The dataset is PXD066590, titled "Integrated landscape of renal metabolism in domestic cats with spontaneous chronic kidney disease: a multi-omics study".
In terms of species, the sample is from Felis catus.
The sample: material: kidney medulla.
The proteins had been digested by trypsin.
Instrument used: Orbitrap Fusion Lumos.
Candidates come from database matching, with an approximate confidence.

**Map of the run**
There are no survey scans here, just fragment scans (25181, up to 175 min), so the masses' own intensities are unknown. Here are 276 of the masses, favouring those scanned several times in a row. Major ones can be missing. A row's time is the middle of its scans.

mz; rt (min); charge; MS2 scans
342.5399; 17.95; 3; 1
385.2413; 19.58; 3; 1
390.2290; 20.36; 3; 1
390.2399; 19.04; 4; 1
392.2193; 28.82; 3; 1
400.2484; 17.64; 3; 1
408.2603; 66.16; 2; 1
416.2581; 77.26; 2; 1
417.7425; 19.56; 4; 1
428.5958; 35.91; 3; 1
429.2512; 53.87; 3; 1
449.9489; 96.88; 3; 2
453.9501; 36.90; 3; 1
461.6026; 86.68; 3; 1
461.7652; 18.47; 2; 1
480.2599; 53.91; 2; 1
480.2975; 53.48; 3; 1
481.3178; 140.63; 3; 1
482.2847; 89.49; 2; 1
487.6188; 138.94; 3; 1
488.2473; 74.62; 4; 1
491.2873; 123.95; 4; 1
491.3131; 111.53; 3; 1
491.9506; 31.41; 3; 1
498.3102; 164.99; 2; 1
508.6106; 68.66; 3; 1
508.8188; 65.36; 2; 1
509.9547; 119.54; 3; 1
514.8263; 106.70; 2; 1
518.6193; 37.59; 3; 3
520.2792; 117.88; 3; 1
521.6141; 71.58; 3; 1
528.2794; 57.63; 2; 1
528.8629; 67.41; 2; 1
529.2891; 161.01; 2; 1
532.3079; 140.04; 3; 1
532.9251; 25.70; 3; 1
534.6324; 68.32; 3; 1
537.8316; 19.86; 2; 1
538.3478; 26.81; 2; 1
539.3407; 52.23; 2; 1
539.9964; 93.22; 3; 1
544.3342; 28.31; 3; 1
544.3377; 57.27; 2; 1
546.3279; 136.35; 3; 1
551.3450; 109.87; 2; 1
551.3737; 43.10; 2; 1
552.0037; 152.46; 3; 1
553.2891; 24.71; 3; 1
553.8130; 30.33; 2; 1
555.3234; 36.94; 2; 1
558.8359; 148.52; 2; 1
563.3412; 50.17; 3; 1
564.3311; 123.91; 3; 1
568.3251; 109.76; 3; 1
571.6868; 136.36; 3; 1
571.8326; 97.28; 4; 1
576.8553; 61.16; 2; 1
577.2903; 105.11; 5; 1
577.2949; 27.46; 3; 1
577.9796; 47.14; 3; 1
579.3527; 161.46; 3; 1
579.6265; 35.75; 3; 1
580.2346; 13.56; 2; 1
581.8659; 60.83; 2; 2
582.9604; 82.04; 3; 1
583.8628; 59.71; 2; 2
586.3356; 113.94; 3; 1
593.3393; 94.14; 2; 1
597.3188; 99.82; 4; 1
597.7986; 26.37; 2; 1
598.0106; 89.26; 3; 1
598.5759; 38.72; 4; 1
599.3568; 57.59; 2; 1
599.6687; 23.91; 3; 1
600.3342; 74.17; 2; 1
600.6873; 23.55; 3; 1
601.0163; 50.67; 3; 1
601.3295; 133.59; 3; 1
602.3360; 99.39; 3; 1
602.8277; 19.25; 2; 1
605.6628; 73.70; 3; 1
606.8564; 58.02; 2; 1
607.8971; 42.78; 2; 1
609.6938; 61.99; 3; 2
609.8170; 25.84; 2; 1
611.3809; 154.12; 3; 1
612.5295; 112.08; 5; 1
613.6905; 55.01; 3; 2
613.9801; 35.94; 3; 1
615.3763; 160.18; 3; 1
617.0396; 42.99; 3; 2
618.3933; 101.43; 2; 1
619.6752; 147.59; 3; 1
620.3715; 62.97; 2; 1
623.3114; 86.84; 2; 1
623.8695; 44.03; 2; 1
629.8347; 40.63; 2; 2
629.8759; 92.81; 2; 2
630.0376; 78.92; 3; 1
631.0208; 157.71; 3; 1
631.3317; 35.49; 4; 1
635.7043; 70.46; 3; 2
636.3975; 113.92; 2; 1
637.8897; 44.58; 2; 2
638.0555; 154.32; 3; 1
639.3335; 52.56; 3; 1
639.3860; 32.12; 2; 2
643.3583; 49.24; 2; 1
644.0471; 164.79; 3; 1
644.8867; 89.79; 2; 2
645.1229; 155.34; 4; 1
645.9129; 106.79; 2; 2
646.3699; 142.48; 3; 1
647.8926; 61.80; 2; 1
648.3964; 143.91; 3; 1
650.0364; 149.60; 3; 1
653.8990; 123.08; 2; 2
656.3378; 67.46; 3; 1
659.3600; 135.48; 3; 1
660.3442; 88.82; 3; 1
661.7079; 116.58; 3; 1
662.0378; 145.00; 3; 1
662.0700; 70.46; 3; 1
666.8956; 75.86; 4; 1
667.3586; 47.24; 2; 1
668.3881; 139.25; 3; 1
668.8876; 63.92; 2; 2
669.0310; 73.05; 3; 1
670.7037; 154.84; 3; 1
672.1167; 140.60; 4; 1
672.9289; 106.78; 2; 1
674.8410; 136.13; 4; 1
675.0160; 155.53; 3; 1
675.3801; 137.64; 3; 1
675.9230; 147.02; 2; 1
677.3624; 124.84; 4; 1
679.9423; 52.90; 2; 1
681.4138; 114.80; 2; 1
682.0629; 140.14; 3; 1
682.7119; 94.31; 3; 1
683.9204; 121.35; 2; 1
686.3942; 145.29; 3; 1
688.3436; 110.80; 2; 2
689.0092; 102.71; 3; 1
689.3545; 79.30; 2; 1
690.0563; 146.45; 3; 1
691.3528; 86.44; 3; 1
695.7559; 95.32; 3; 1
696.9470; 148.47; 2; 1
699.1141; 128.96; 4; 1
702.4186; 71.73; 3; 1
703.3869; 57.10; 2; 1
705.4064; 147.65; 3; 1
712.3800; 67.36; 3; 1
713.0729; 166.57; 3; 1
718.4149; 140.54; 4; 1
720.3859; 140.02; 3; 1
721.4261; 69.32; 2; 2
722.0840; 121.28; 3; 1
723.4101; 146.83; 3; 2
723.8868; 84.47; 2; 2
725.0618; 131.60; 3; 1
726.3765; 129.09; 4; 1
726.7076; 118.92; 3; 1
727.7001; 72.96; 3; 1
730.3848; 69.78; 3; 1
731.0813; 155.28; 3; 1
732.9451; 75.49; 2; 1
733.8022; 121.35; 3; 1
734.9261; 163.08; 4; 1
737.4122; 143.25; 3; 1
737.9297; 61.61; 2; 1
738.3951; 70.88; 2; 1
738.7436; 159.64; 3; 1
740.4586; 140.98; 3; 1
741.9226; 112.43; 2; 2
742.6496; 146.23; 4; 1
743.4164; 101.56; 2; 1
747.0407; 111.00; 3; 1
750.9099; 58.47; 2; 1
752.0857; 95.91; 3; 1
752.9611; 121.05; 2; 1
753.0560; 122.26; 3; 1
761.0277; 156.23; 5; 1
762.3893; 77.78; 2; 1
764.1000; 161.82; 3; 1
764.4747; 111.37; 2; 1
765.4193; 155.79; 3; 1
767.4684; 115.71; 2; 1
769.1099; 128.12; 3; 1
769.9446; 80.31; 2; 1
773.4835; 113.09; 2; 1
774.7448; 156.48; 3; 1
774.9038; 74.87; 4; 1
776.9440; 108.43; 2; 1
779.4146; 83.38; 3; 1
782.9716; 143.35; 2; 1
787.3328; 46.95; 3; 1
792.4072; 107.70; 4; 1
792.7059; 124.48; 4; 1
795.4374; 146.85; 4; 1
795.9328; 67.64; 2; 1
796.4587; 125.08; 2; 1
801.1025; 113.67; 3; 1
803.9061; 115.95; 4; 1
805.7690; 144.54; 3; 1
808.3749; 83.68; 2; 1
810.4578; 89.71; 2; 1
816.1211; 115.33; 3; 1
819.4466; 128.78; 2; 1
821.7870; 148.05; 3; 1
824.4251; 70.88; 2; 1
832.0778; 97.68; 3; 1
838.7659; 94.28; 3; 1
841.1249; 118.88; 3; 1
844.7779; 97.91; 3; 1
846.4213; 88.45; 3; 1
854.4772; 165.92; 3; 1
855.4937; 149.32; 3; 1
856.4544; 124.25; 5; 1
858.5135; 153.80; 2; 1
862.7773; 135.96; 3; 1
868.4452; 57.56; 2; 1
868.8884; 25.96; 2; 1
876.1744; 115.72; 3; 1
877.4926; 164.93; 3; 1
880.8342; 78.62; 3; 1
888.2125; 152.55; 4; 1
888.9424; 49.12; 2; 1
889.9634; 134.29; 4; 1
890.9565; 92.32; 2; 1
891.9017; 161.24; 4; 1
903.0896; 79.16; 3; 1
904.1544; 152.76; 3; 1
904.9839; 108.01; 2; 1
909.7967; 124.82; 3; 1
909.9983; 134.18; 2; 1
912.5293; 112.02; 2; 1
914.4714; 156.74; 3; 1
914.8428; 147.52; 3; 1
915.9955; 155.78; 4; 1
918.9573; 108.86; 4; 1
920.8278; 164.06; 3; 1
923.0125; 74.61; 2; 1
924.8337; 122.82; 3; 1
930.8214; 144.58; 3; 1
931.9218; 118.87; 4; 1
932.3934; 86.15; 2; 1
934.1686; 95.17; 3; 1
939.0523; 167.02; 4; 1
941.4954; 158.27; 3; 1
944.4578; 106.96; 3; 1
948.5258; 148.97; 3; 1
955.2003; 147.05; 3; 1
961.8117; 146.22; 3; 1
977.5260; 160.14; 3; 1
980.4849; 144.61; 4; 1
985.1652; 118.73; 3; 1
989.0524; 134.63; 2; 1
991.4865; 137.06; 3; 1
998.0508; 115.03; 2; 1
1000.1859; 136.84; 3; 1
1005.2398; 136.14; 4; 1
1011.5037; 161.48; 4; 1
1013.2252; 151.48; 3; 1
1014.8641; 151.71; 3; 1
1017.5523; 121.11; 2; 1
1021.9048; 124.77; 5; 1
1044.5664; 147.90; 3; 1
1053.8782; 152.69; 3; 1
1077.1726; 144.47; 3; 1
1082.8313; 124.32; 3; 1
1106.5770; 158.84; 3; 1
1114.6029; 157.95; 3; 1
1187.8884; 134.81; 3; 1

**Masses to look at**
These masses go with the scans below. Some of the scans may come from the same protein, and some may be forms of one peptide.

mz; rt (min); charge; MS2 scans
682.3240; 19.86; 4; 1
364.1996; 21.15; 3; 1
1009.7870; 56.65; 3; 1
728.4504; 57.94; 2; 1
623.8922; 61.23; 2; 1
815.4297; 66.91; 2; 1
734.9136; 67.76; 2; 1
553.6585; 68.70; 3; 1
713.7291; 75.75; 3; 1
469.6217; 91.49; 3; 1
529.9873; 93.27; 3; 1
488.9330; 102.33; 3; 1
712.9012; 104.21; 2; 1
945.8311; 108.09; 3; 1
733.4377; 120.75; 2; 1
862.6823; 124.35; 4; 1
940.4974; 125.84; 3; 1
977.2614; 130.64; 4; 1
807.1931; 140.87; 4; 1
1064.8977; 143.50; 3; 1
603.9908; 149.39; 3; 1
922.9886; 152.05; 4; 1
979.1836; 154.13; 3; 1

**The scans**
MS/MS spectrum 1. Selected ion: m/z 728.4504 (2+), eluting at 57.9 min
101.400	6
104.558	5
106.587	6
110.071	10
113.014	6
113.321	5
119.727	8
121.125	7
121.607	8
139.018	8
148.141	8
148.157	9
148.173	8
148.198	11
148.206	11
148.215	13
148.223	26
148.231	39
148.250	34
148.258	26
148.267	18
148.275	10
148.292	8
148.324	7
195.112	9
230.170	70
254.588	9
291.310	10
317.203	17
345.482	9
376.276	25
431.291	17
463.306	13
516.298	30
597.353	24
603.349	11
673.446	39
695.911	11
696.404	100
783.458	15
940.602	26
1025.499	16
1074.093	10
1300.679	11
Putative IDs:
1) [+229.1629]-SAQPGIPLSK[+229.1629] (99%)
Source protein: ArfGAP with SH3 domain, ankyrin repeat and PH domain 2 (ASAP2, A0ABI7VQ32)
Peak assignments: 376.276 -> y1 +K[+229.1629]; 463.306 -> y2 +S; 673.446 -> y4 +PL; 940.602 -> y7 +PGI; 317.203 -> b1 +[+229.1629]-S; 516.298 -> b3 +AQ; 783.458 -> b6 +PGI; 230.170 -> tag ion

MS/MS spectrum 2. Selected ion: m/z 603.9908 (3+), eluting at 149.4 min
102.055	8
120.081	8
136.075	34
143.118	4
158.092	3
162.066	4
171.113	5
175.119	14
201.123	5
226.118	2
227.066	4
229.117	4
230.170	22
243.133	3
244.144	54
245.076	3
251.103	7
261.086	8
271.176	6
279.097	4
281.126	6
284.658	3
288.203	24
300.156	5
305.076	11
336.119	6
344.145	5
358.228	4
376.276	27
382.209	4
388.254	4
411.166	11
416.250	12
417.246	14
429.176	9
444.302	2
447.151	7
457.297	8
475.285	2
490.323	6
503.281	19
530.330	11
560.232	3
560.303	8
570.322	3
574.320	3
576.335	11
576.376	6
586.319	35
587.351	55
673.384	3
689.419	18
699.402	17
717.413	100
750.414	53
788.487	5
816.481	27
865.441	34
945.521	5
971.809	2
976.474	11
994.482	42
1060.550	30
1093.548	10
Putative IDs:
1) [+229.1629]-WSTLVEDYGLELR (99%)
Source protein: PCI domain-containing protein (PSMD12, A0ABI8A307)
Peak assignments: 175.119 -> y1 +R; 288.203 -> y2 +L; 417.246 -> y3 +E; 530.330 -> y4 +L; 587.351 -> y5 +G; 750.414 -> y6 +Y; 865.441 -> y7 +D; 994.482 -> y8 +E; 1093.548 -> y9 +V; 416.250 -> b1 +[+229.1629]-W; 503.281 -> b2 +S; 717.413 -> b4 +TL; 816.481 -> b5 +V; 945.521 -> b6 +E; 1060.550 -> b7 +D; 158.092 -> y1-NH3; 271.176 -> y2-NH3; 570.322 -> y5-NH3; 976.474 -> y8-H2O; 586.319 -> b3-H2O; 699.402 -> b4-H2O; 388.254 -> a1; 475.285 -> a2; 576.335 -> a3; 689.419 -> a4; 788.487 -> a5; 143.118 -> internal-GL-CO; 171.113 -> internal-GL; 201.123 -> internal-VE-CO; 227.066 -> internal-ED-H2O; 229.117 -> internal-VE; 243.133 -> internal-LE; 245.076 -> internal-ED; 251.103 -> internal-DY-CO; 279.097 -> internal-DY; 300.156 -> internal-GLE; 336.119 -> internal-DYG; 344.145 -> internal-VED; 102.055 -> imm(E); 136.075 -> imm(Y); 230.170 -> tag ion

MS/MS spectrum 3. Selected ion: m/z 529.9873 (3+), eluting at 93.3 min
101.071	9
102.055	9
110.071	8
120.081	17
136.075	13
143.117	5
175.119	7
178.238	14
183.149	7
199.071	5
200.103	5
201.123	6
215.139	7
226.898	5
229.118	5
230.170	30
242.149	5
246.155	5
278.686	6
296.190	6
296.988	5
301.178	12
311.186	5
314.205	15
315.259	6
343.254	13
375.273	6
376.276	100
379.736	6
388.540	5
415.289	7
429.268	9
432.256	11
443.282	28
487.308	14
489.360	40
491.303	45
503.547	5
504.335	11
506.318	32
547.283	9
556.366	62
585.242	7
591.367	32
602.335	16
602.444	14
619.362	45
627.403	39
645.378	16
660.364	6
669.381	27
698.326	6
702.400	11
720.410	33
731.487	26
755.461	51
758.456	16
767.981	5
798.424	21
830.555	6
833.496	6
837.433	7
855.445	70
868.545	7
Putative IDs:
1) [+229.1629]-GGVLAQIESQK[+229.1629] (99%)
Source protein: C-type lectin domain family 18 member A (CLEC18A, A0ABI7W0U7)
Peak assignments: 376.276 -> y1 +K[+229.1629]; 504.335 -> y2 +Q; 591.367 -> y3 +S; 296.190 -> y3(2+); 720.410 -> y4 +E; 833.496 -> y5 +I; 443.282 -> b3 +[+229.1629]-GGV; 556.366 -> b4 +L; 627.403 -> b5 +A; 755.461 -> b6 +Q; 868.545 -> b7 +I; 487.308 -> y2-NH3; 702.400 -> y4-H2O; 415.289 -> a3; 101.071 -> imm(Q); 102.055 -> imm(E); 230.170 -> tag ion
Probably co-isolated: [+229.1629]-LYYEGLQDK[+229.1629] (3+, m/z 529.63): 491.303 -> y2; 506.318 -> b2; 619.362 -> y3; 669.381 -> b3; 798.424 -> b4; 855.445 -> b5

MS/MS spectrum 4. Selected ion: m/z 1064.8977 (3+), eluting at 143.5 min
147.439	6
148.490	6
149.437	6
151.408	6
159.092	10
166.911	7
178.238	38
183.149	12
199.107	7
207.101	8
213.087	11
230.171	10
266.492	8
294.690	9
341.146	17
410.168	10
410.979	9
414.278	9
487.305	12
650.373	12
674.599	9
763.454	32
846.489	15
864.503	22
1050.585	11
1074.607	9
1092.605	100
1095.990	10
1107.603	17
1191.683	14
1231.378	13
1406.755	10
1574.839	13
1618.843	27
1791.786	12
Putative IDs:
1) EK[+229.1629]YLTWGPLQEPDQSVPTFATTSVLR (70%)
2) K[+229.1629]EYLTWGPLQEPDQSVPTFATTSVLR (20%)
Two adjacent residues could be the other way round.
Source protein: IgA constant region (A0A291NGR8), if the peptide is right
Peak assignments under the best match: 1092.605 -> y10; 1191.683 -> y11 +V; 1406.755 -> y13 +QS; 1618.843 -> y15 +PD; 487.305 -> b2 +EK[+229.1629]; 650.373 -> b3 +Y; 763.454 -> b4 +L; 864.503 -> b5 +T; 1050.585 -> b6 +W; 1107.603 -> b7 +G; 1574.839 -> b11; 846.489 -> b5-H2O; 199.107 -> internal-PT; 213.087 -> internal-PD; 341.146 -> internal-PDQ; 159.092 -> imm(W); 230.171 -> tag ion

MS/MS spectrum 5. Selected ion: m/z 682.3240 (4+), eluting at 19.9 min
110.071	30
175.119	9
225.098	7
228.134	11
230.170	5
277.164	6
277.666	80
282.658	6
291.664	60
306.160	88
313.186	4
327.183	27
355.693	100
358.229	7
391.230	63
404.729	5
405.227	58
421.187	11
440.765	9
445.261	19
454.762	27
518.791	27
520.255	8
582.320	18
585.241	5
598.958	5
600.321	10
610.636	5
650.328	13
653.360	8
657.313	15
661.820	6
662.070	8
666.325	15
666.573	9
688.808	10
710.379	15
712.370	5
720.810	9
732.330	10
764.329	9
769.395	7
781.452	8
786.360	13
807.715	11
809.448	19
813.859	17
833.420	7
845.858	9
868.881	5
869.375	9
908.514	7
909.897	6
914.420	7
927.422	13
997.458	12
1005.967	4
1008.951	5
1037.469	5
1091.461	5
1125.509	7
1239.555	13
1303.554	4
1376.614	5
Putative IDs:
1) [+229.1629]-QSHAGVVQYSHNQM[+15.9949]QEHVDMR (99%)
Source protein: VWFA domain-containing protein (COL6A1, A0ABI8AFY4)
Peak assignments: 175.119 -> y1 +R; 306.160 -> y2 +M; 421.187 -> y3 +D; 520.255 -> y4 +V; 657.313 -> y5 +H; 786.360 -> y6 +E; 914.420 -> y7 +Q; 1303.554 -> y10 +NQM[+15.9949]; 720.810 -> y11(2+) +H; 764.329 -> y12(2+) +S; 845.858 -> y13(2+) +Y; 1008.951 -> y16(2+) +VVQ; 1037.469 -> y17(2+) +G; 358.229 -> b1 +[+229.1629]-Q; 445.261 -> b2 +S; 582.320 -> b3 +H; 291.664 -> b3(2+); 653.360 -> b4 +A; 327.183 -> b4(2+); 710.379 -> b5 +G; 355.693 -> b5(2+); 809.448 -> b6 +V; 405.227 -> b6(2+); 908.514 -> b7 +V; 454.762 -> b7(2+); 518.791 -> b8(2+) +Q; 600.321 -> b9(2+) +Y; 712.370 -> b11(2+) +SH; 769.395 -> b12(2+) +N; 833.420 -> b13(2+) +Q; 807.715 -> b19(3+); 997.458 -> y8-CH4SO; 1125.509 -> y9-CH4SO; 1239.555 -> y10-CH4SO; 1376.614 -> y11-CH4SO; 688.808 -> y11-CH4SO(2+); 732.330 -> y12-CH4SO(2+); 813.859 -> y13-CH4SO(2+); 282.658 -> b3-H2O(2+); 781.452 -> a6; 666.325 -> parent-CH4SO(4+); 225.098 -> internal-SH; 228.134 -> internal-VQ; 110.071 -> imm(H); 230.170 -> tag ion; 666.573 -> parent-CH4SO(4+) M+1

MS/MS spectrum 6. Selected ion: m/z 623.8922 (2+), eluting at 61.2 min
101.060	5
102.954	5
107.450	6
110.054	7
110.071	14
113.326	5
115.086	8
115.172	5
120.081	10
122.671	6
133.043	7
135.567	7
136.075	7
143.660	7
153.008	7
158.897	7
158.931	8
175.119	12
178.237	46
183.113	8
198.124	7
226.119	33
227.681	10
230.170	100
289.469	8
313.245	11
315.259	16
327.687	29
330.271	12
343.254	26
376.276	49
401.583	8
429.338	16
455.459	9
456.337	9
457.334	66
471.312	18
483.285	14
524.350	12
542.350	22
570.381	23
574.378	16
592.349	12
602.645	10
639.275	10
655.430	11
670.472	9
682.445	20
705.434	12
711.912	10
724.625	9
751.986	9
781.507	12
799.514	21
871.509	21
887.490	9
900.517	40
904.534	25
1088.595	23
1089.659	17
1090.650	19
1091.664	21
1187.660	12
Putative IDs:
1) [+229.1629]-LQAITDK[+229.1629] (95%)
Source protein: Palmdelphin (PALMD, A0ABI7YQL4)
Peak assignments: 376.276 -> y1 +K[+229.1629]; 592.349 -> y3 +TD; 705.434 -> y4 +I; 904.534 -> y6 +QA; 343.254 -> b1 +[+229.1629]-L; 471.312 -> b2 +Q; 542.350 -> b3 +A; 655.430 -> b4 +I; 871.509 -> b6 +TD; 315.259 -> a1; 230.170 -> tag ion

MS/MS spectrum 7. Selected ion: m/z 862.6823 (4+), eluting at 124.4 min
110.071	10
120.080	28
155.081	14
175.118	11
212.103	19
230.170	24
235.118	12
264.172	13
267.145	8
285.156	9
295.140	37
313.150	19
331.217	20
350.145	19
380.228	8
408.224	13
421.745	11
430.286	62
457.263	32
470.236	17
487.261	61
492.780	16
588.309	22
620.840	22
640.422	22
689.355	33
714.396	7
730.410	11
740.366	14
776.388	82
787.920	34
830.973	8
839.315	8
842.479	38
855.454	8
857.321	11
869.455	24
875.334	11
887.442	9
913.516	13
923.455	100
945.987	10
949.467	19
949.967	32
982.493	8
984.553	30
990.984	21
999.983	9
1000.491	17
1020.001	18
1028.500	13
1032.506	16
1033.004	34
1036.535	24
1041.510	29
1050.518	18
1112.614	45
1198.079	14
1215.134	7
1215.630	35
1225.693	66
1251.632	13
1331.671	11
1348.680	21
Putative IDs:
1) [+229.1629]-TVPISDAAQLPHDYC[+57.0215]TTPGGTLFSTTPGGTR (99%)
Source protein: Eukaryotic translation initiation factor 4E binding protein 2 (EIF4EBP2, A0ABI7YXI2)
Peak assignments: 175.118 -> y1 +R; 487.261 -> y5; 588.309 -> y6 +T; 689.355 -> y7 +T; 776.388 -> y8 +S; 923.455 -> y9 +F; 1036.535 -> y10 +L; 1251.632 -> y13 +GGT; 1348.680 -> y14 +P; 331.217 -> b1 +[+229.1629]-T; 430.286 -> b2 +V; 640.422 -> b4 +PI; 842.479 -> b6 +SD; 913.516 -> b7 +A; 984.553 -> b8 +A; 1112.614 -> b9 +Q; 1225.693 -> b10 +L; 730.410 -> b12(2+) +PH; 787.920 -> b13(2+) +D; 869.455 -> b14(2+) +Y; 949.467 -> b15(2+) +C[+57.0215]; 999.983 -> b16(2+) +T; 1050.518 -> b17(2+) +T; 470.236 -> y5-NH3; 990.984 -> b16-H2O(2+); 1041.510 -> b17-H2O(2+); 1198.079 -> b21-NH3(2+); 155.081 -> internal-PG; 212.103 -> internal-PGG; 235.118 -> internal-PH; 313.150 -> internal-TPGG; 350.145 -> internal-PHD; 110.071 -> imm(H); 120.080 -> imm(F); 230.170 -> tag ion; 949.967 -> b15(2+) M+1; 1000.491 -> b16(2+) M+1

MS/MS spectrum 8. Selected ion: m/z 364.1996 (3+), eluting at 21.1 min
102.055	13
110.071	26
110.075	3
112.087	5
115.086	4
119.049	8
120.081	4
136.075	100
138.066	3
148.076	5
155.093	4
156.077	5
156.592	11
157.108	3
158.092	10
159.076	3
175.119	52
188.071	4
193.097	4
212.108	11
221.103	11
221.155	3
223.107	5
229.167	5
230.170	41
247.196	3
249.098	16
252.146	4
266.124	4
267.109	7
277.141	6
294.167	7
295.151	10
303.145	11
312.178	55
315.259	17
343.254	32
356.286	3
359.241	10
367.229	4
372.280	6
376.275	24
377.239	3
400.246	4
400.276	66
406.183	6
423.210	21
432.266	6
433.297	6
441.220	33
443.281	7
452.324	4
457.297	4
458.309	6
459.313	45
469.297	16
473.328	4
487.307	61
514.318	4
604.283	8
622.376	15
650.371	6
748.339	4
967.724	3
Putative IDs:
1) [+229.1629]-LGSYEHR (99%)
Source protein: Inter-alpha-trypsin inhibitor heavy chain 2 (ITIH2, A0ABI7Y5K4)
Peak assignments: 175.119 -> y1 +R; 312.178 -> y2 +H; 156.592 -> y2(2+); 441.220 -> y3 +E; 604.283 -> y4 +Y; 748.339 -> y6 +GS; 343.254 -> b1 +[+229.1629]-L; 400.276 -> b2 +G; 487.307 -> b3 +S; 650.371 -> b4 +Y; 157.108 -> y1-H2O; 158.092 -> y1-NH3; 294.167 -> y2-H2O; 295.151 -> y2-NH3; 423.210 -> y3-H2O; 212.108 -> y3-H2O(2+); 469.297 -> b3-H2O; 315.259 -> a1; 372.280 -> a2; 459.313 -> a3; 622.376 -> a4; 249.098 -> internal-EH-H2O; 267.109 -> internal-EH; 102.055 -> imm(E); 110.071 -> imm(H); 112.087 -> imm(R-NH3); 136.075 -> imm(Y); 230.170 -> tag ion

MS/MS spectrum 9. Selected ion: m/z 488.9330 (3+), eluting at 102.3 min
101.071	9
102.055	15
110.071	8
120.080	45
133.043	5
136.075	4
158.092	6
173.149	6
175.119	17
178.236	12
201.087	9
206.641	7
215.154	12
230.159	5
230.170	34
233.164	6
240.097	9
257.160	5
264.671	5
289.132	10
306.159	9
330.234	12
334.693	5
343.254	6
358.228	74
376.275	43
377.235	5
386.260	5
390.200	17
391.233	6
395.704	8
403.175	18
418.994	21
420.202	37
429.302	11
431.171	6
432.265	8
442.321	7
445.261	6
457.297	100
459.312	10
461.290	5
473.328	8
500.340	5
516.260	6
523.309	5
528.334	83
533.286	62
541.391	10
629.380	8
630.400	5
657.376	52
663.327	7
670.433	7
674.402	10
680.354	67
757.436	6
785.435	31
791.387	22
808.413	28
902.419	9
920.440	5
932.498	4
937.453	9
Putative IDs:
1) [+229.1629]-QVAEQFLNMR (99%)
Source protein: Ubiquinol-cytochrome c reductase core protein 2 (UQCRC2, A0ABI7YQ76)
Peak assignments: 175.119 -> y1 +R; 306.159 -> y2 +M; 420.202 -> y3 +N; 533.286 -> y4 +L; 680.354 -> y5 +F; 808.413 -> y6 +Q; 937.453 -> y7 +E; 358.228 -> b1 +[+229.1629]-Q; 457.297 -> b2 +V; 528.334 -> b3 +A; 657.376 -> b4 +E; 785.435 -> b5 +Q; 932.498 -> b6 +F; 158.092 -> y1-NH3; 289.132 -> y2-NH3; 403.175 -> y3-NH3; 516.260 -> y4-NH3; 663.327 -> y5-NH3; 791.387 -> y6-NH3; 330.234 -> a1; 429.302 -> a2; 500.340 -> a3; 629.380 -> a4; 757.436 -> a5; 201.087 -> internal-AE; 101.071 -> imm(Q); 102.055 -> imm(E); 120.080 -> imm(F); 230.170 -> tag ion

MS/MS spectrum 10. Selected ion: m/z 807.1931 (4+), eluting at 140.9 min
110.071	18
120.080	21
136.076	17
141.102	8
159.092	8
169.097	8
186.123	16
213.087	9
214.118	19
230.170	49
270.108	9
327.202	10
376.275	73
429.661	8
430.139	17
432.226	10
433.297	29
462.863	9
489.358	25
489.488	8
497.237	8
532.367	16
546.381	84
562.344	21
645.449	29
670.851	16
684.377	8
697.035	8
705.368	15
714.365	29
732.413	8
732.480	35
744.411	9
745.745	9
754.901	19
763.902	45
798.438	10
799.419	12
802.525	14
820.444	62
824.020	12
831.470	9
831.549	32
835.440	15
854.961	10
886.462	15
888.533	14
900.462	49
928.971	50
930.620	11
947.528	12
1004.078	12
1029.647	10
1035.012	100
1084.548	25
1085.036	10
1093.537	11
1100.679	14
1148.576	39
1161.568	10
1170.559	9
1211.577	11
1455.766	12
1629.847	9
Putative IDs:
1) [+229.1629]-SDTQRDPTPLSVLC[+57.0215]GPDVQVVSVGIK[+229.1629] (99%)
Source protein: VWFA domain-containing protein (COL6A1, A0ABI8AFY4)
Peak assignments: 376.275 -> y1 +K[+229.1629]; 489.358 -> y2 +I; 546.381 -> y3 +G; 645.449 -> y4 +V; 732.480 -> y5 +S; 831.549 -> y6 +V; 930.620 -> y7 +V; 432.226 -> b2 +[+229.1629]-SD; 670.851 -> b10(2+); 714.365 -> b11(2+) +S; 763.902 -> b12(2+) +V; 820.444 -> b13(2+) +L; 900.462 -> b14(2+) +C[+57.0215]; 928.971 -> b15(2+) +G; 1035.012 -> b17(2+) +PD; 1084.548 -> b18(2+) +V; 1148.576 -> b19(2+) +Q; 799.419 -> b5-H2O; 705.368 -> b11-H2O(2+); 754.901 -> b12-H2O(2+); 213.087 -> internal-DP; 270.108 -> internal-GPD; 327.202 -> internal-VQV; 430.139 -> internal-C[+57.0215]GPD; 230.170 -> tag ion

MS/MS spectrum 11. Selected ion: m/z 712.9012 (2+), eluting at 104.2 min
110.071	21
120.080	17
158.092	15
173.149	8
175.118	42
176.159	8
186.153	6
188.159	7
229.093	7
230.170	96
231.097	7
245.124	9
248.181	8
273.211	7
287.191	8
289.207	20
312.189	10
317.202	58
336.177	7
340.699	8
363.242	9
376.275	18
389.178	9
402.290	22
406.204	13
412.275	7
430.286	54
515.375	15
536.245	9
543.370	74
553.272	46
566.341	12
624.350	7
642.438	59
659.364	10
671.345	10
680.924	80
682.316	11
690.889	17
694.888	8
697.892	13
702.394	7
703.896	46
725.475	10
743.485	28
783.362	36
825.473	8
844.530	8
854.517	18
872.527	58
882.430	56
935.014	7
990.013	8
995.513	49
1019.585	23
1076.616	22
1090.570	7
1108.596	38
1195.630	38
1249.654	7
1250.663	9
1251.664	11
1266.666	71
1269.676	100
Putative IDs:
1) [+229.1629]-SLLVTEFGSSR (99%)
Source protein: Inositol-1-monophosphatase (IMPA1, A0ABI7W7E2)
Peak assignments: 175.118 -> y1 +R; 406.204 -> y4 +GSS; 553.272 -> y5 +F; 682.316 -> y6 +E; 783.362 -> y7 +T; 882.430 -> y8 +V; 995.513 -> y9 +L; 1108.596 -> y10 +L; 317.202 -> b1 +[+229.1629]-S; 430.286 -> b2 +L; 543.370 -> b3 +L; 642.438 -> b4 +V; 743.485 -> b5 +T; 872.527 -> b6 +E; 1076.616 -> b8 +FG; 158.092 -> y1-NH3; 245.124 -> y2-NH3; 389.178 -> y4-NH3; 536.245 -> y5-NH3; 412.275 -> b2-H2O; 725.475 -> b5-H2O; 854.517 -> b6-H2O; 289.207 -> a1; 402.290 -> a2; 515.375 -> a3; 844.530 -> a6; 703.896 -> parent-H2O(2+); 231.097 -> internal-TE; 120.080 -> imm(F); 230.170 -> tag ion

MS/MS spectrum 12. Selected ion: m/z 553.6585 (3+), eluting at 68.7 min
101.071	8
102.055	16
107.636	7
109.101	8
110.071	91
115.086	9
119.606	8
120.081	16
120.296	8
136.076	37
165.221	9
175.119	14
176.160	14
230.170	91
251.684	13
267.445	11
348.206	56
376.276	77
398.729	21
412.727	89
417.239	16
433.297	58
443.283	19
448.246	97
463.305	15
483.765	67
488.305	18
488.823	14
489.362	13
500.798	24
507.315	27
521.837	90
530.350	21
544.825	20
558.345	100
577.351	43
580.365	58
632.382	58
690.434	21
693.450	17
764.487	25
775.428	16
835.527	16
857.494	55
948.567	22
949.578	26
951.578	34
Putative IDs:
1) [+229.1629]-GSALHEAALFGK[+229.1629] (99%)
Source protein: Ankyrin repeat and sterile alpha motif domain containing 1A (ANKS1A, A0ABI8A7W1)
Peak assignments: 376.276 -> y1 +K[+229.1629]; 433.297 -> y2 +G; 580.365 -> y3 +F; 693.450 -> y4 +L; 764.487 -> y5 +A; 835.527 -> y6 +A; 558.345 -> b4; 348.206 -> b5(2+) +H; 412.727 -> b6(2+) +E; 448.246 -> b7(2+) +A; 483.765 -> b8(2+) +A; 530.350 -> a4; 102.055 -> imm(E); 110.071 -> imm(H); 120.081 -> imm(F); 230.170 -> tag ion

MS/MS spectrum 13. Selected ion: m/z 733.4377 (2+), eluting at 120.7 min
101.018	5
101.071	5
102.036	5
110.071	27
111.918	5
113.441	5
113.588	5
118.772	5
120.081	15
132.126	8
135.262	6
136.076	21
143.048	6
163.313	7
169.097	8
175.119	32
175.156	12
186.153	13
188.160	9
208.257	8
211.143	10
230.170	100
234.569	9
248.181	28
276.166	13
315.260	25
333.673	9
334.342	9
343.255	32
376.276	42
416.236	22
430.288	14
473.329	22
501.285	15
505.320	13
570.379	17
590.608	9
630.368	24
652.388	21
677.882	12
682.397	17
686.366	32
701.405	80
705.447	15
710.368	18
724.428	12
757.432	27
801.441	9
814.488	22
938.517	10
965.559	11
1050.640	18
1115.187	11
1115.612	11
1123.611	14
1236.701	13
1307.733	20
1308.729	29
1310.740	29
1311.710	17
Putative IDs:
1) [+229.1629]-LSAEAIFEK[+229.1629] (99%)
Source protein: DHHA2 domain-containing protein (PRUNE1, A0ABI8A2M2)
Peak assignments: 376.276 -> y1 +K[+229.1629]; 505.320 -> y2 +E; 652.388 -> y3 +F; 965.559 -> y6 +EAI; 343.255 -> b1 +[+229.1629]-L; 430.288 -> b2 +S; 630.368 -> b4 +AE; 701.405 -> b5 +A; 814.488 -> b6 +I; 315.260 -> a1; 473.329 -> a3; 724.428 -> parent-H2O(2+); 120.081 -> imm(F); 230.170 -> tag ion

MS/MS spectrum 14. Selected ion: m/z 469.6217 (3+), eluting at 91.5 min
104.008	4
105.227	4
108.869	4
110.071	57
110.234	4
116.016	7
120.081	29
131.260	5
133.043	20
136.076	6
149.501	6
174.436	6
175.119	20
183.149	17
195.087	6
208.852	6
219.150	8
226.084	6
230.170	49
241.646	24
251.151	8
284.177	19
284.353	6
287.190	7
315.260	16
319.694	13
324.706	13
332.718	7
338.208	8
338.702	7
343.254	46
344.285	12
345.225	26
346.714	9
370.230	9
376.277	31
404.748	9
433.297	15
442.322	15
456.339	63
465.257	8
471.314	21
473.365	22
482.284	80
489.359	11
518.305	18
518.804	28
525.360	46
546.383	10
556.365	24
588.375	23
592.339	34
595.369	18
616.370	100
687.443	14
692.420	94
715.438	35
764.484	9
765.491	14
Putative IDs:
1) [+229.1629]-LLC[+57.0215]VPIHGIR (99%)
Source protein: Inositol-1-monophosphatase (IMPA1, A0ABI7W7E2)
Peak assignments: 175.119 -> y1 +R; 345.225 -> y3 +GI; 482.284 -> y4 +H; 241.646 -> y4(2+); 595.369 -> y5 +I; 692.420 -> y6 +P; 346.714 -> y6(2+); 343.254 -> b1 +[+229.1629]-L; 456.339 -> b2 +L; 616.370 -> b3 +C[+57.0215]; 715.438 -> b4 +V; 465.257 -> y4-NH3; 315.260 -> a1; 588.375 -> a3; 687.443 -> a4; 195.087 -> internal-HG; 251.151 -> internal-IH; 518.305 -> internal-PIHGI; 110.071 -> imm(H); 133.043 -> imm(C(cam)); 230.170 -> tag ion

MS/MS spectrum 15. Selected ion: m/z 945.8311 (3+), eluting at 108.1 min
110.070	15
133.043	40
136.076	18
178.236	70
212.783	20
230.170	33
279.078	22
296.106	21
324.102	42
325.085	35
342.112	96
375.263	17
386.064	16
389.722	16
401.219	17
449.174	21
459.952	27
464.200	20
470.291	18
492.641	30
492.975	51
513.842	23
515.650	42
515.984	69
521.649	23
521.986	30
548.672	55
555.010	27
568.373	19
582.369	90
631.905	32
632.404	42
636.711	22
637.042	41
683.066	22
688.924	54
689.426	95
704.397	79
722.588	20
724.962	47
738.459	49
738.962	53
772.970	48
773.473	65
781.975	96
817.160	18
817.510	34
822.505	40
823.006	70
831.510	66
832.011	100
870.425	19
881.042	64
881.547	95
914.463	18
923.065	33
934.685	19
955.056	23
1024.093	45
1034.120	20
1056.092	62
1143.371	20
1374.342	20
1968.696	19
Putative IDs:
1) [+229.1629]-LAGK[+229.1629]PTHVNVSVVM[+15.9949]SDVEGVC[+57.0215]Y (90%)
Source protein: IgA constant region (A0A291NGR8)
Peak assignments: 342.112 -> y2 +C[+57.0215]Y; 513.842 -> b6(2+); 582.369 -> b7(2+) +H; 631.905 -> b8(2+) +V; 688.924 -> b9(2+) +N; 738.459 -> b10(2+) +V; 781.975 -> b11(2+) +S; 831.510 -> b12(2+) +V; 881.042 -> b13(2+) +V; 324.102 -> y2-H2O; 772.970 -> b11-H2O(2+); 822.505 -> b12-H2O(2+); 449.174 -> internal-VM[+15.9949]SD; 110.070 -> imm(H); 133.043 -> imm(C(cam)); 136.076 -> imm(Y); 230.170 -> tag ion; 632.404 -> b8(2+) M+1; 738.962 -> b10(2+) M+1; 773.473 -> b11-H2O(2+) M+1; 823.006 -> b12-H2O(2+) M+1; 832.011 -> b12(2+) M+1; 881.547 -> b13(2+) M+1

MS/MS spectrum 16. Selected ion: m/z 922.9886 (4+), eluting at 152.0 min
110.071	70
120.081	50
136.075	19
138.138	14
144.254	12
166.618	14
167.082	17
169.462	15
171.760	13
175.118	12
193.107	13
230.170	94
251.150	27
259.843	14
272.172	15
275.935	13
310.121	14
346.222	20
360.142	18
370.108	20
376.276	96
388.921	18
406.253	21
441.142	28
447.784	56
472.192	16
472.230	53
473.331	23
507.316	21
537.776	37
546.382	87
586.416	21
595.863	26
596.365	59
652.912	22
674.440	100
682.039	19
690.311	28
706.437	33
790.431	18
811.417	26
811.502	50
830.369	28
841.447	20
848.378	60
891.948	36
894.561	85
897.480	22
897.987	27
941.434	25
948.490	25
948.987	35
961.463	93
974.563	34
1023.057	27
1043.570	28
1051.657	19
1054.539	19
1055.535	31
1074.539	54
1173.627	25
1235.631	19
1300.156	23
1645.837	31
Putative IDs:
1) [+229.1629]-ANC[+57.0215]DASLIVTEELHLITFETEVYHQGLK[+229.1629] (99%)
Source protein: Signal transducer and activator of transcription (STAT3, A0ABI7ZCK2)
Peak assignments: 376.276 -> y1 +K[+229.1629]; 546.382 -> y3 +GL; 674.440 -> y4 +Q; 811.502 -> y5 +H; 406.253 -> y5(2+); 974.563 -> y6 +Y; 897.480 -> y13(2+); 682.039 -> y15(3+) +HL; 690.311 -> b4; 848.378 -> b6 +AS; 961.463 -> b7 +L; 1074.539 -> b8 +I; 1173.627 -> b9 +V; 1645.837 -> b13; 891.948 -> b14(2+) +H; 948.490 -> b15(2+) +L; 830.369 -> b6-H2O; 1235.631 -> b20-NH3(2+); 1300.156 -> b21-NH3(2+); 251.150 -> internal-LH; 360.142 -> internal-TEE; 110.071 -> imm(H); 120.081 -> imm(F); 136.075 -> imm(Y); 230.170 -> tag ion; 897.987 -> y13(2+) M+1; 948.987 -> b15(2+) M+1

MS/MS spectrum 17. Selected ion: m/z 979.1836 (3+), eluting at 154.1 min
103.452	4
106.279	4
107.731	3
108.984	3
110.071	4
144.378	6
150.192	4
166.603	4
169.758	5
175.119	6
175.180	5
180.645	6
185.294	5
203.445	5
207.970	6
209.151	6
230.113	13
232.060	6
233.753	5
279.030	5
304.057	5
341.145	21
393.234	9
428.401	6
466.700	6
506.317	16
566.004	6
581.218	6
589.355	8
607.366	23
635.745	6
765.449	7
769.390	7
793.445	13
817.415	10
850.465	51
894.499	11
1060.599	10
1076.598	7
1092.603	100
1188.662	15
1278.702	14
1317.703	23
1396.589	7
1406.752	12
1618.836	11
Putative IDs:
1) [+229.1629]-YLTWGPLQEPDQSVPTFATTSVLR (99%)
Source protein: IgA constant region (A0A291NGR8)
Peak assignments: 175.119 -> y1 +R; 894.499 -> y8; 1092.603 -> y10 +PT; 1278.702 -> y12 +SV; 1406.752 -> y13 +Q; 1618.836 -> y15 +PD; 393.234 -> b1 +[+229.1629]-Y; 506.317 -> b2 +L; 607.366 -> b3 +T; 793.445 -> b4 +W; 850.465 -> b5 +G; 1060.599 -> b7 +PL; 1188.662 -> b8 +Q; 1317.703 -> b9 +E; 589.355 -> b3-H2O; 765.449 -> a4; 341.145 -> internal-PDQ

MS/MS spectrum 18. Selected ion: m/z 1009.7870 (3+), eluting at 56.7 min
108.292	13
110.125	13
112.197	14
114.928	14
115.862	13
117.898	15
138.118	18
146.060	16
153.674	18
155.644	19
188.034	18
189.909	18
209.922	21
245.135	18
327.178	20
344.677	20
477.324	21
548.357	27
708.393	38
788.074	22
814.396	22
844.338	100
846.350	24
Putative IDs:
1) [+229.1629]-FRDEEC[+57.0215]SC[+57.0215]VC[+57.0215]DVGYGGAQC[+57.0215]ATK[+229.1629] (60%)
2) another sequence or form (40%)
Source protein: C-type lectin domain family 18 member A (CLEC18A, A0ABI7W0U7), if the peptide is right
Peak assignments: 477.324 -> y2 +TK[+229.1629]; 548.357 -> y3 +A; 708.393 -> y4 +C[+57.0215]; 844.338 -> b11(2+)

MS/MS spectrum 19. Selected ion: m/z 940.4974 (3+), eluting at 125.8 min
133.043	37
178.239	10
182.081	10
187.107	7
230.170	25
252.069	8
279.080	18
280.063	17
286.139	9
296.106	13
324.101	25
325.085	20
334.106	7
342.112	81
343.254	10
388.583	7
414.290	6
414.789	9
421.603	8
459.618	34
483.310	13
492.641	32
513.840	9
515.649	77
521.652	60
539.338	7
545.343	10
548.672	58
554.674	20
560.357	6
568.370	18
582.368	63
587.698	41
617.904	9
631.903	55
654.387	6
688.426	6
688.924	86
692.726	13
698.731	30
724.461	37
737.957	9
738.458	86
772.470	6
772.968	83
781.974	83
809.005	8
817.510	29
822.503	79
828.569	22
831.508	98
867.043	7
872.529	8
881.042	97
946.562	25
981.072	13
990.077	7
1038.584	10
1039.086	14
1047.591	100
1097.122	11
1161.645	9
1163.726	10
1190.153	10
Relative to scan 15, this peptide measures about 16.00 Da lighter. The peaks in common include that scan's b7(2+), b8(2+), b9(2+), b10(2+), b11(2+), b12(2+), b13(2+) and y2.
Putative IDs:
1) [+229.1629]-LAGK[+229.1629]PTHVNVSVVMSDVEGVC[+57.0215]Y (99%)
Source protein: IgA constant region (A0A291NGR8)
Peak assignments: 182.081 -> y1 +Y; 342.112 -> y2 +C[+57.0215]; 343.254 -> b1 +[+229.1629]-L; 414.290 -> b2 +A; 828.569 -> b4 +GK[+229.1629]; 414.789 -> b4(2+); 513.840 -> b6(2+) +PT; 1163.726 -> b7 +H; 582.368 -> b7(2+); 631.903 -> b8(2+) +V; 688.924 -> b9(2+) +N; 738.458 -> b10(2+) +V; 781.974 -> b11(2+) +S; 831.508 -> b12(2+) +V; 881.042 -> b13(2+) +V; 946.562 -> b14(2+) +M; 990.077 -> b15(2+) +S; 1047.591 -> b16(2+) +D; 1097.122 -> b17(2+) +V; 1161.645 -> b18(2+) +E; 1190.153 -> b19(2+) +G; 324.101 -> y2-H2O; 772.968 -> b11-H2O(2+); 822.503 -> b12-H2O(2+); 872.529 -> b13-NH3(2+); 981.072 -> b15-H2O(2+); 1038.584 -> b16-H2O(2+); 1039.086 -> b16-NH3(2+); 187.107 -> internal-VS; 286.139 -> internal-VEG; 334.106 -> internal-MSD; 133.043 -> imm(C(cam)); 230.170 -> tag ion

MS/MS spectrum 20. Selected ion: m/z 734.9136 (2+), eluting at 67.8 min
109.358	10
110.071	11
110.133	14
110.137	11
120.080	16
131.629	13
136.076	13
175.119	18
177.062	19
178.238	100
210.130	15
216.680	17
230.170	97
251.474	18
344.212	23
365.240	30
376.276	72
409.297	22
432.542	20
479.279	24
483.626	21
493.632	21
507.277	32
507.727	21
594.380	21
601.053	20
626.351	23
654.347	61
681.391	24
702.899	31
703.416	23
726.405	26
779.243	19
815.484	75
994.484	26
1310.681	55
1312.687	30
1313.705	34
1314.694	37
Putative IDs:
1) [+229.1629]-GGYFPENVK[+229.1629] (99%)
Source protein: FLII actin remodeling protein (FLII, A0ABI8AFV7)
Peak assignments: 376.276 -> y1 +K[+229.1629]; 815.484 -> y5; 344.212 -> b2 +[+229.1629]-GG; 507.277 -> b3 +Y; 654.347 -> b4 +F; 994.484 -> b7 +PEN; 479.279 -> a3; 626.351 -> a4; 726.405 -> parent-NH3(2+); 120.080 -> imm(F); 136.076 -> imm(Y); 230.170 -> tag ion

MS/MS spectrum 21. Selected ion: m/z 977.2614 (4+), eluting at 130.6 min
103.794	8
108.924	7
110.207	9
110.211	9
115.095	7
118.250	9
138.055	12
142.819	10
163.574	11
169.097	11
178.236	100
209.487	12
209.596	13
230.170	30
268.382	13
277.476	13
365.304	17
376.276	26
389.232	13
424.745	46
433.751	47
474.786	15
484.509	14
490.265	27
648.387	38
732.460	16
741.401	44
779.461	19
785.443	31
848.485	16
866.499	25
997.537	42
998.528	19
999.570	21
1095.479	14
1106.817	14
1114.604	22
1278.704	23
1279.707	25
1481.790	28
Putative IDs:
1) [+229.1629]-IHGLESMPALPSSGEAGVSFDLPAQADTLHSANK[+229.1629] (90%)
Source protein: FAM21/CAPZIP domain-containing protein (LOC101096765, A0ABI7WTT3)
Peak assignments: 376.276 -> y1 +K[+229.1629]; 648.387 -> y4 +SAN; 785.443 -> y5 +H; 999.570 -> y7 +TL; 1114.604 -> y8 +D; 1481.790 -> y12; 741.401 -> y12(2+); 779.461 -> b5; 866.499 -> b6 +S; 433.751 -> b6(2+); 997.537 -> b7 +M; 1278.704 -> b10 +PAL; 848.485 -> b6-H2O; 424.745 -> b6-H2O(2+); 490.265 -> b7-H2O(2+); 169.097 -> internal-PA; 230.170 -> tag ion; 1279.707 -> b10 M+1

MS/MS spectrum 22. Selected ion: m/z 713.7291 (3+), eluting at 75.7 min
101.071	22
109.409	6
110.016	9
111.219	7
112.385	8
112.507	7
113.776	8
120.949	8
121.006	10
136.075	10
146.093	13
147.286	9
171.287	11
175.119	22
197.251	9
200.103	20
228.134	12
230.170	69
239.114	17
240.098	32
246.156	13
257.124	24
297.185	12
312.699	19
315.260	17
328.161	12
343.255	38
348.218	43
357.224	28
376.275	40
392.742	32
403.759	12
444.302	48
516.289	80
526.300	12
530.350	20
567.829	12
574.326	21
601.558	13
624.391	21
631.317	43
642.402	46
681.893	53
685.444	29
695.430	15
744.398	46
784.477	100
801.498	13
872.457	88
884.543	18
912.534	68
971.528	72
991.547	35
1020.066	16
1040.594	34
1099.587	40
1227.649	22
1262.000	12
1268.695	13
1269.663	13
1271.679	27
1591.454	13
Putative IDs:
1) [+229.1629]-ITPTAAQQQVQLDAQAAR (99%)
Source protein: Toll interacting protein (TOLLIP, A0ABI7W756)
Peak assignments: 175.119 -> y1 +R; 246.156 -> y2 +A; 516.289 -> y5 +AQA; 631.317 -> y6 +D; 744.398 -> y7 +L; 872.457 -> y8 +Q; 971.528 -> y9 +V; 1099.587 -> y10 +Q; 1227.649 -> y11 +Q; 343.255 -> b1 +[+229.1629]-I; 444.302 -> b2 +T; 642.402 -> b4 +PT; 784.477 -> b6 +AA; 912.534 -> b7 +Q; 1040.594 -> b8 +Q; 624.391 -> b4-H2O; 695.430 -> b5-H2O; 315.260 -> a1; 884.543 -> a7; 200.103 -> internal-AQ; 228.134 -> internal-QV; 257.124 -> internal-QQ; 328.161 -> internal-AQQ; 101.071 -> imm(Q); 230.170 -> tag ion

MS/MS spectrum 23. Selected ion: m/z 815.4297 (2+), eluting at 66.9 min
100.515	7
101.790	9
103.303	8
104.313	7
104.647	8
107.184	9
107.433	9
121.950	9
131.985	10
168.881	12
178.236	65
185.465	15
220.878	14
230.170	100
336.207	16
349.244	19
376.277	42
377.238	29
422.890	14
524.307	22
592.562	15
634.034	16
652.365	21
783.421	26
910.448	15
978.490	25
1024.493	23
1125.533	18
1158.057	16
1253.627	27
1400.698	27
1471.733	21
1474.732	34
Putative IDs:
1) [+229.1629]-FFQEENTEK[+229.1629] (99%)
Source protein: PCI domain-containing protein (PSMD12, A0ABI8A307)
Peak assignments: 376.277 -> y1 +K[+229.1629]; 978.490 -> y6; 1253.627 -> y8 +FQ; 377.238 -> b1 +[+229.1629]-F; 524.307 -> b2 +F; 652.365 -> b3 +Q; 910.448 -> b5 +EE; 1024.493 -> b6 +N; 1125.533 -> b7 +T; 349.244 -> a1; 230.170 -> tag ion

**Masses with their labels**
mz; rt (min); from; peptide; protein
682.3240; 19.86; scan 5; [+229.1629]-QSHAGVVQYSHNQM[+15.9949]QEHVDMR; COL6A1
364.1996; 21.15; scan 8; [+229.1629]-LGSYEHR; ITIH2
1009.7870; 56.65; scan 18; [+229.1629]-FRDEEC[+57.0215]SC[+57.0215]VC[+57.0215]DVGYGGAQC[+57.0215]ATK[+229.1629] (uncertain); CLEC18A, if the peptide is right
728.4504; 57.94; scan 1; [+229.1629]-SAQPGIPLSK[+229.1629]; ASAP2
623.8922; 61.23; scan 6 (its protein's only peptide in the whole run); [+229.1629]-LQAITDK[+229.1629]; PALMD (rests on one peptide)
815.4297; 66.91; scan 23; [+229.1629]-FFQEENTEK[+229.1629]; PSMD12
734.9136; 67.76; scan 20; [+229.1629]-GGYFPENVK[+229.1629]; FLII
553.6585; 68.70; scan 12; [+229.1629]-GSALHEAALFGK[+229.1629]; ANKS1A
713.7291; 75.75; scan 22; [+229.1629]-ITPTAAQQQVQLDAQAAR; TOLLIP
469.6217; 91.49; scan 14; [+229.1629]-LLC[+57.0215]VPIHGIR; IMPA1
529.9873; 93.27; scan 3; [+229.1629]-GGVLAQIESQK[+229.1629]; CLEC18A
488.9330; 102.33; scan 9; [+229.1629]-QVAEQFLNMR; UQCRC2
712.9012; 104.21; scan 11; [+229.1629]-SLLVTEFGSSR; IMPA1
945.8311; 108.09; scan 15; [+229.1629]-LAGK[+229.1629]PTHVNVSVVM[+15.9949]SDVEGVC[+57.0215]Y; IgA constant region (A0A291NGR8)
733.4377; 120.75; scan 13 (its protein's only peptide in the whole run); [+229.1629]-LSAEAIFEK[+229.1629]; PRUNE1 (rests on one peptide)
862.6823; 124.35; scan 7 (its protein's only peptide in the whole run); [+229.1629]-TVPISDAAQLPHDYC[+57.0215]TTPGGTLFSTTPGGTR; EIF4EBP2 (rests on one peptide)
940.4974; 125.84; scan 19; [+229.1629]-LAGK[+229.1629]PTHVNVSVVMSDVEGVC[+57.0215]Y; IgA constant region (A0A291NGR8)
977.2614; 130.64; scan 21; [+229.1629]-IHGLESMPALPSSGEAGVSFDLPAQADTLHSANK[+229.1629]; FAM21/CAPZIP domain-containing protein (A0ABI7WTT3)
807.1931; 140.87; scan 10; [+229.1629]-SDTQRDPTPLSVLC[+57.0215]GPDVQVVSVGIK[+229.1629]; COL6A1
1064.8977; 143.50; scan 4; EK[+229.1629]YLTWGPLQEPDQSVPTFATTSVLR (uncertain); IgA constant region (A0A291NGR8), if the peptide is right
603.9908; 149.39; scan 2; [+229.1629]-WSTLVEDYGLELR; PSMD12
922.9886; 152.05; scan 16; [+229.1629]-ANC[+57.0215]DASLIVTEELHLITFETEVYHQGLK[+229.1629]; STAT3
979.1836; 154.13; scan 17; [+229.1629]-YLTWGPLQEPDQSVPTFATTSVLR; IgA constant region (A0A291NGR8)

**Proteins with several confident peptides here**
- Scans 2 and 23: 2 peptides of PCI domain-containing protein (PSMD12, A0ABI8A307). These scans cover residues 295-303 and 399-411 of its 538 residues.
- Scans 5 and 10: 2 peptides of VWFA domain-containing protein (COL6A1, A0ABI8AFY4). These scans cover residues 657-677 and 732-757 of its 1027 residues.
- Scans 11 and 14: 2 peptides of Inositol-1-monophosphatase (IMPA1, A0ABI7W7E2). These scans cover residues 197-207 and 222-231 of its 317 residues.
- Scans 15, 17 and 19: 2 peptides of IgA constant region (A0A291NGR8). These scans cover residues 308-331 and 364-385 of its 385 residues. Scan 4 may belong here too.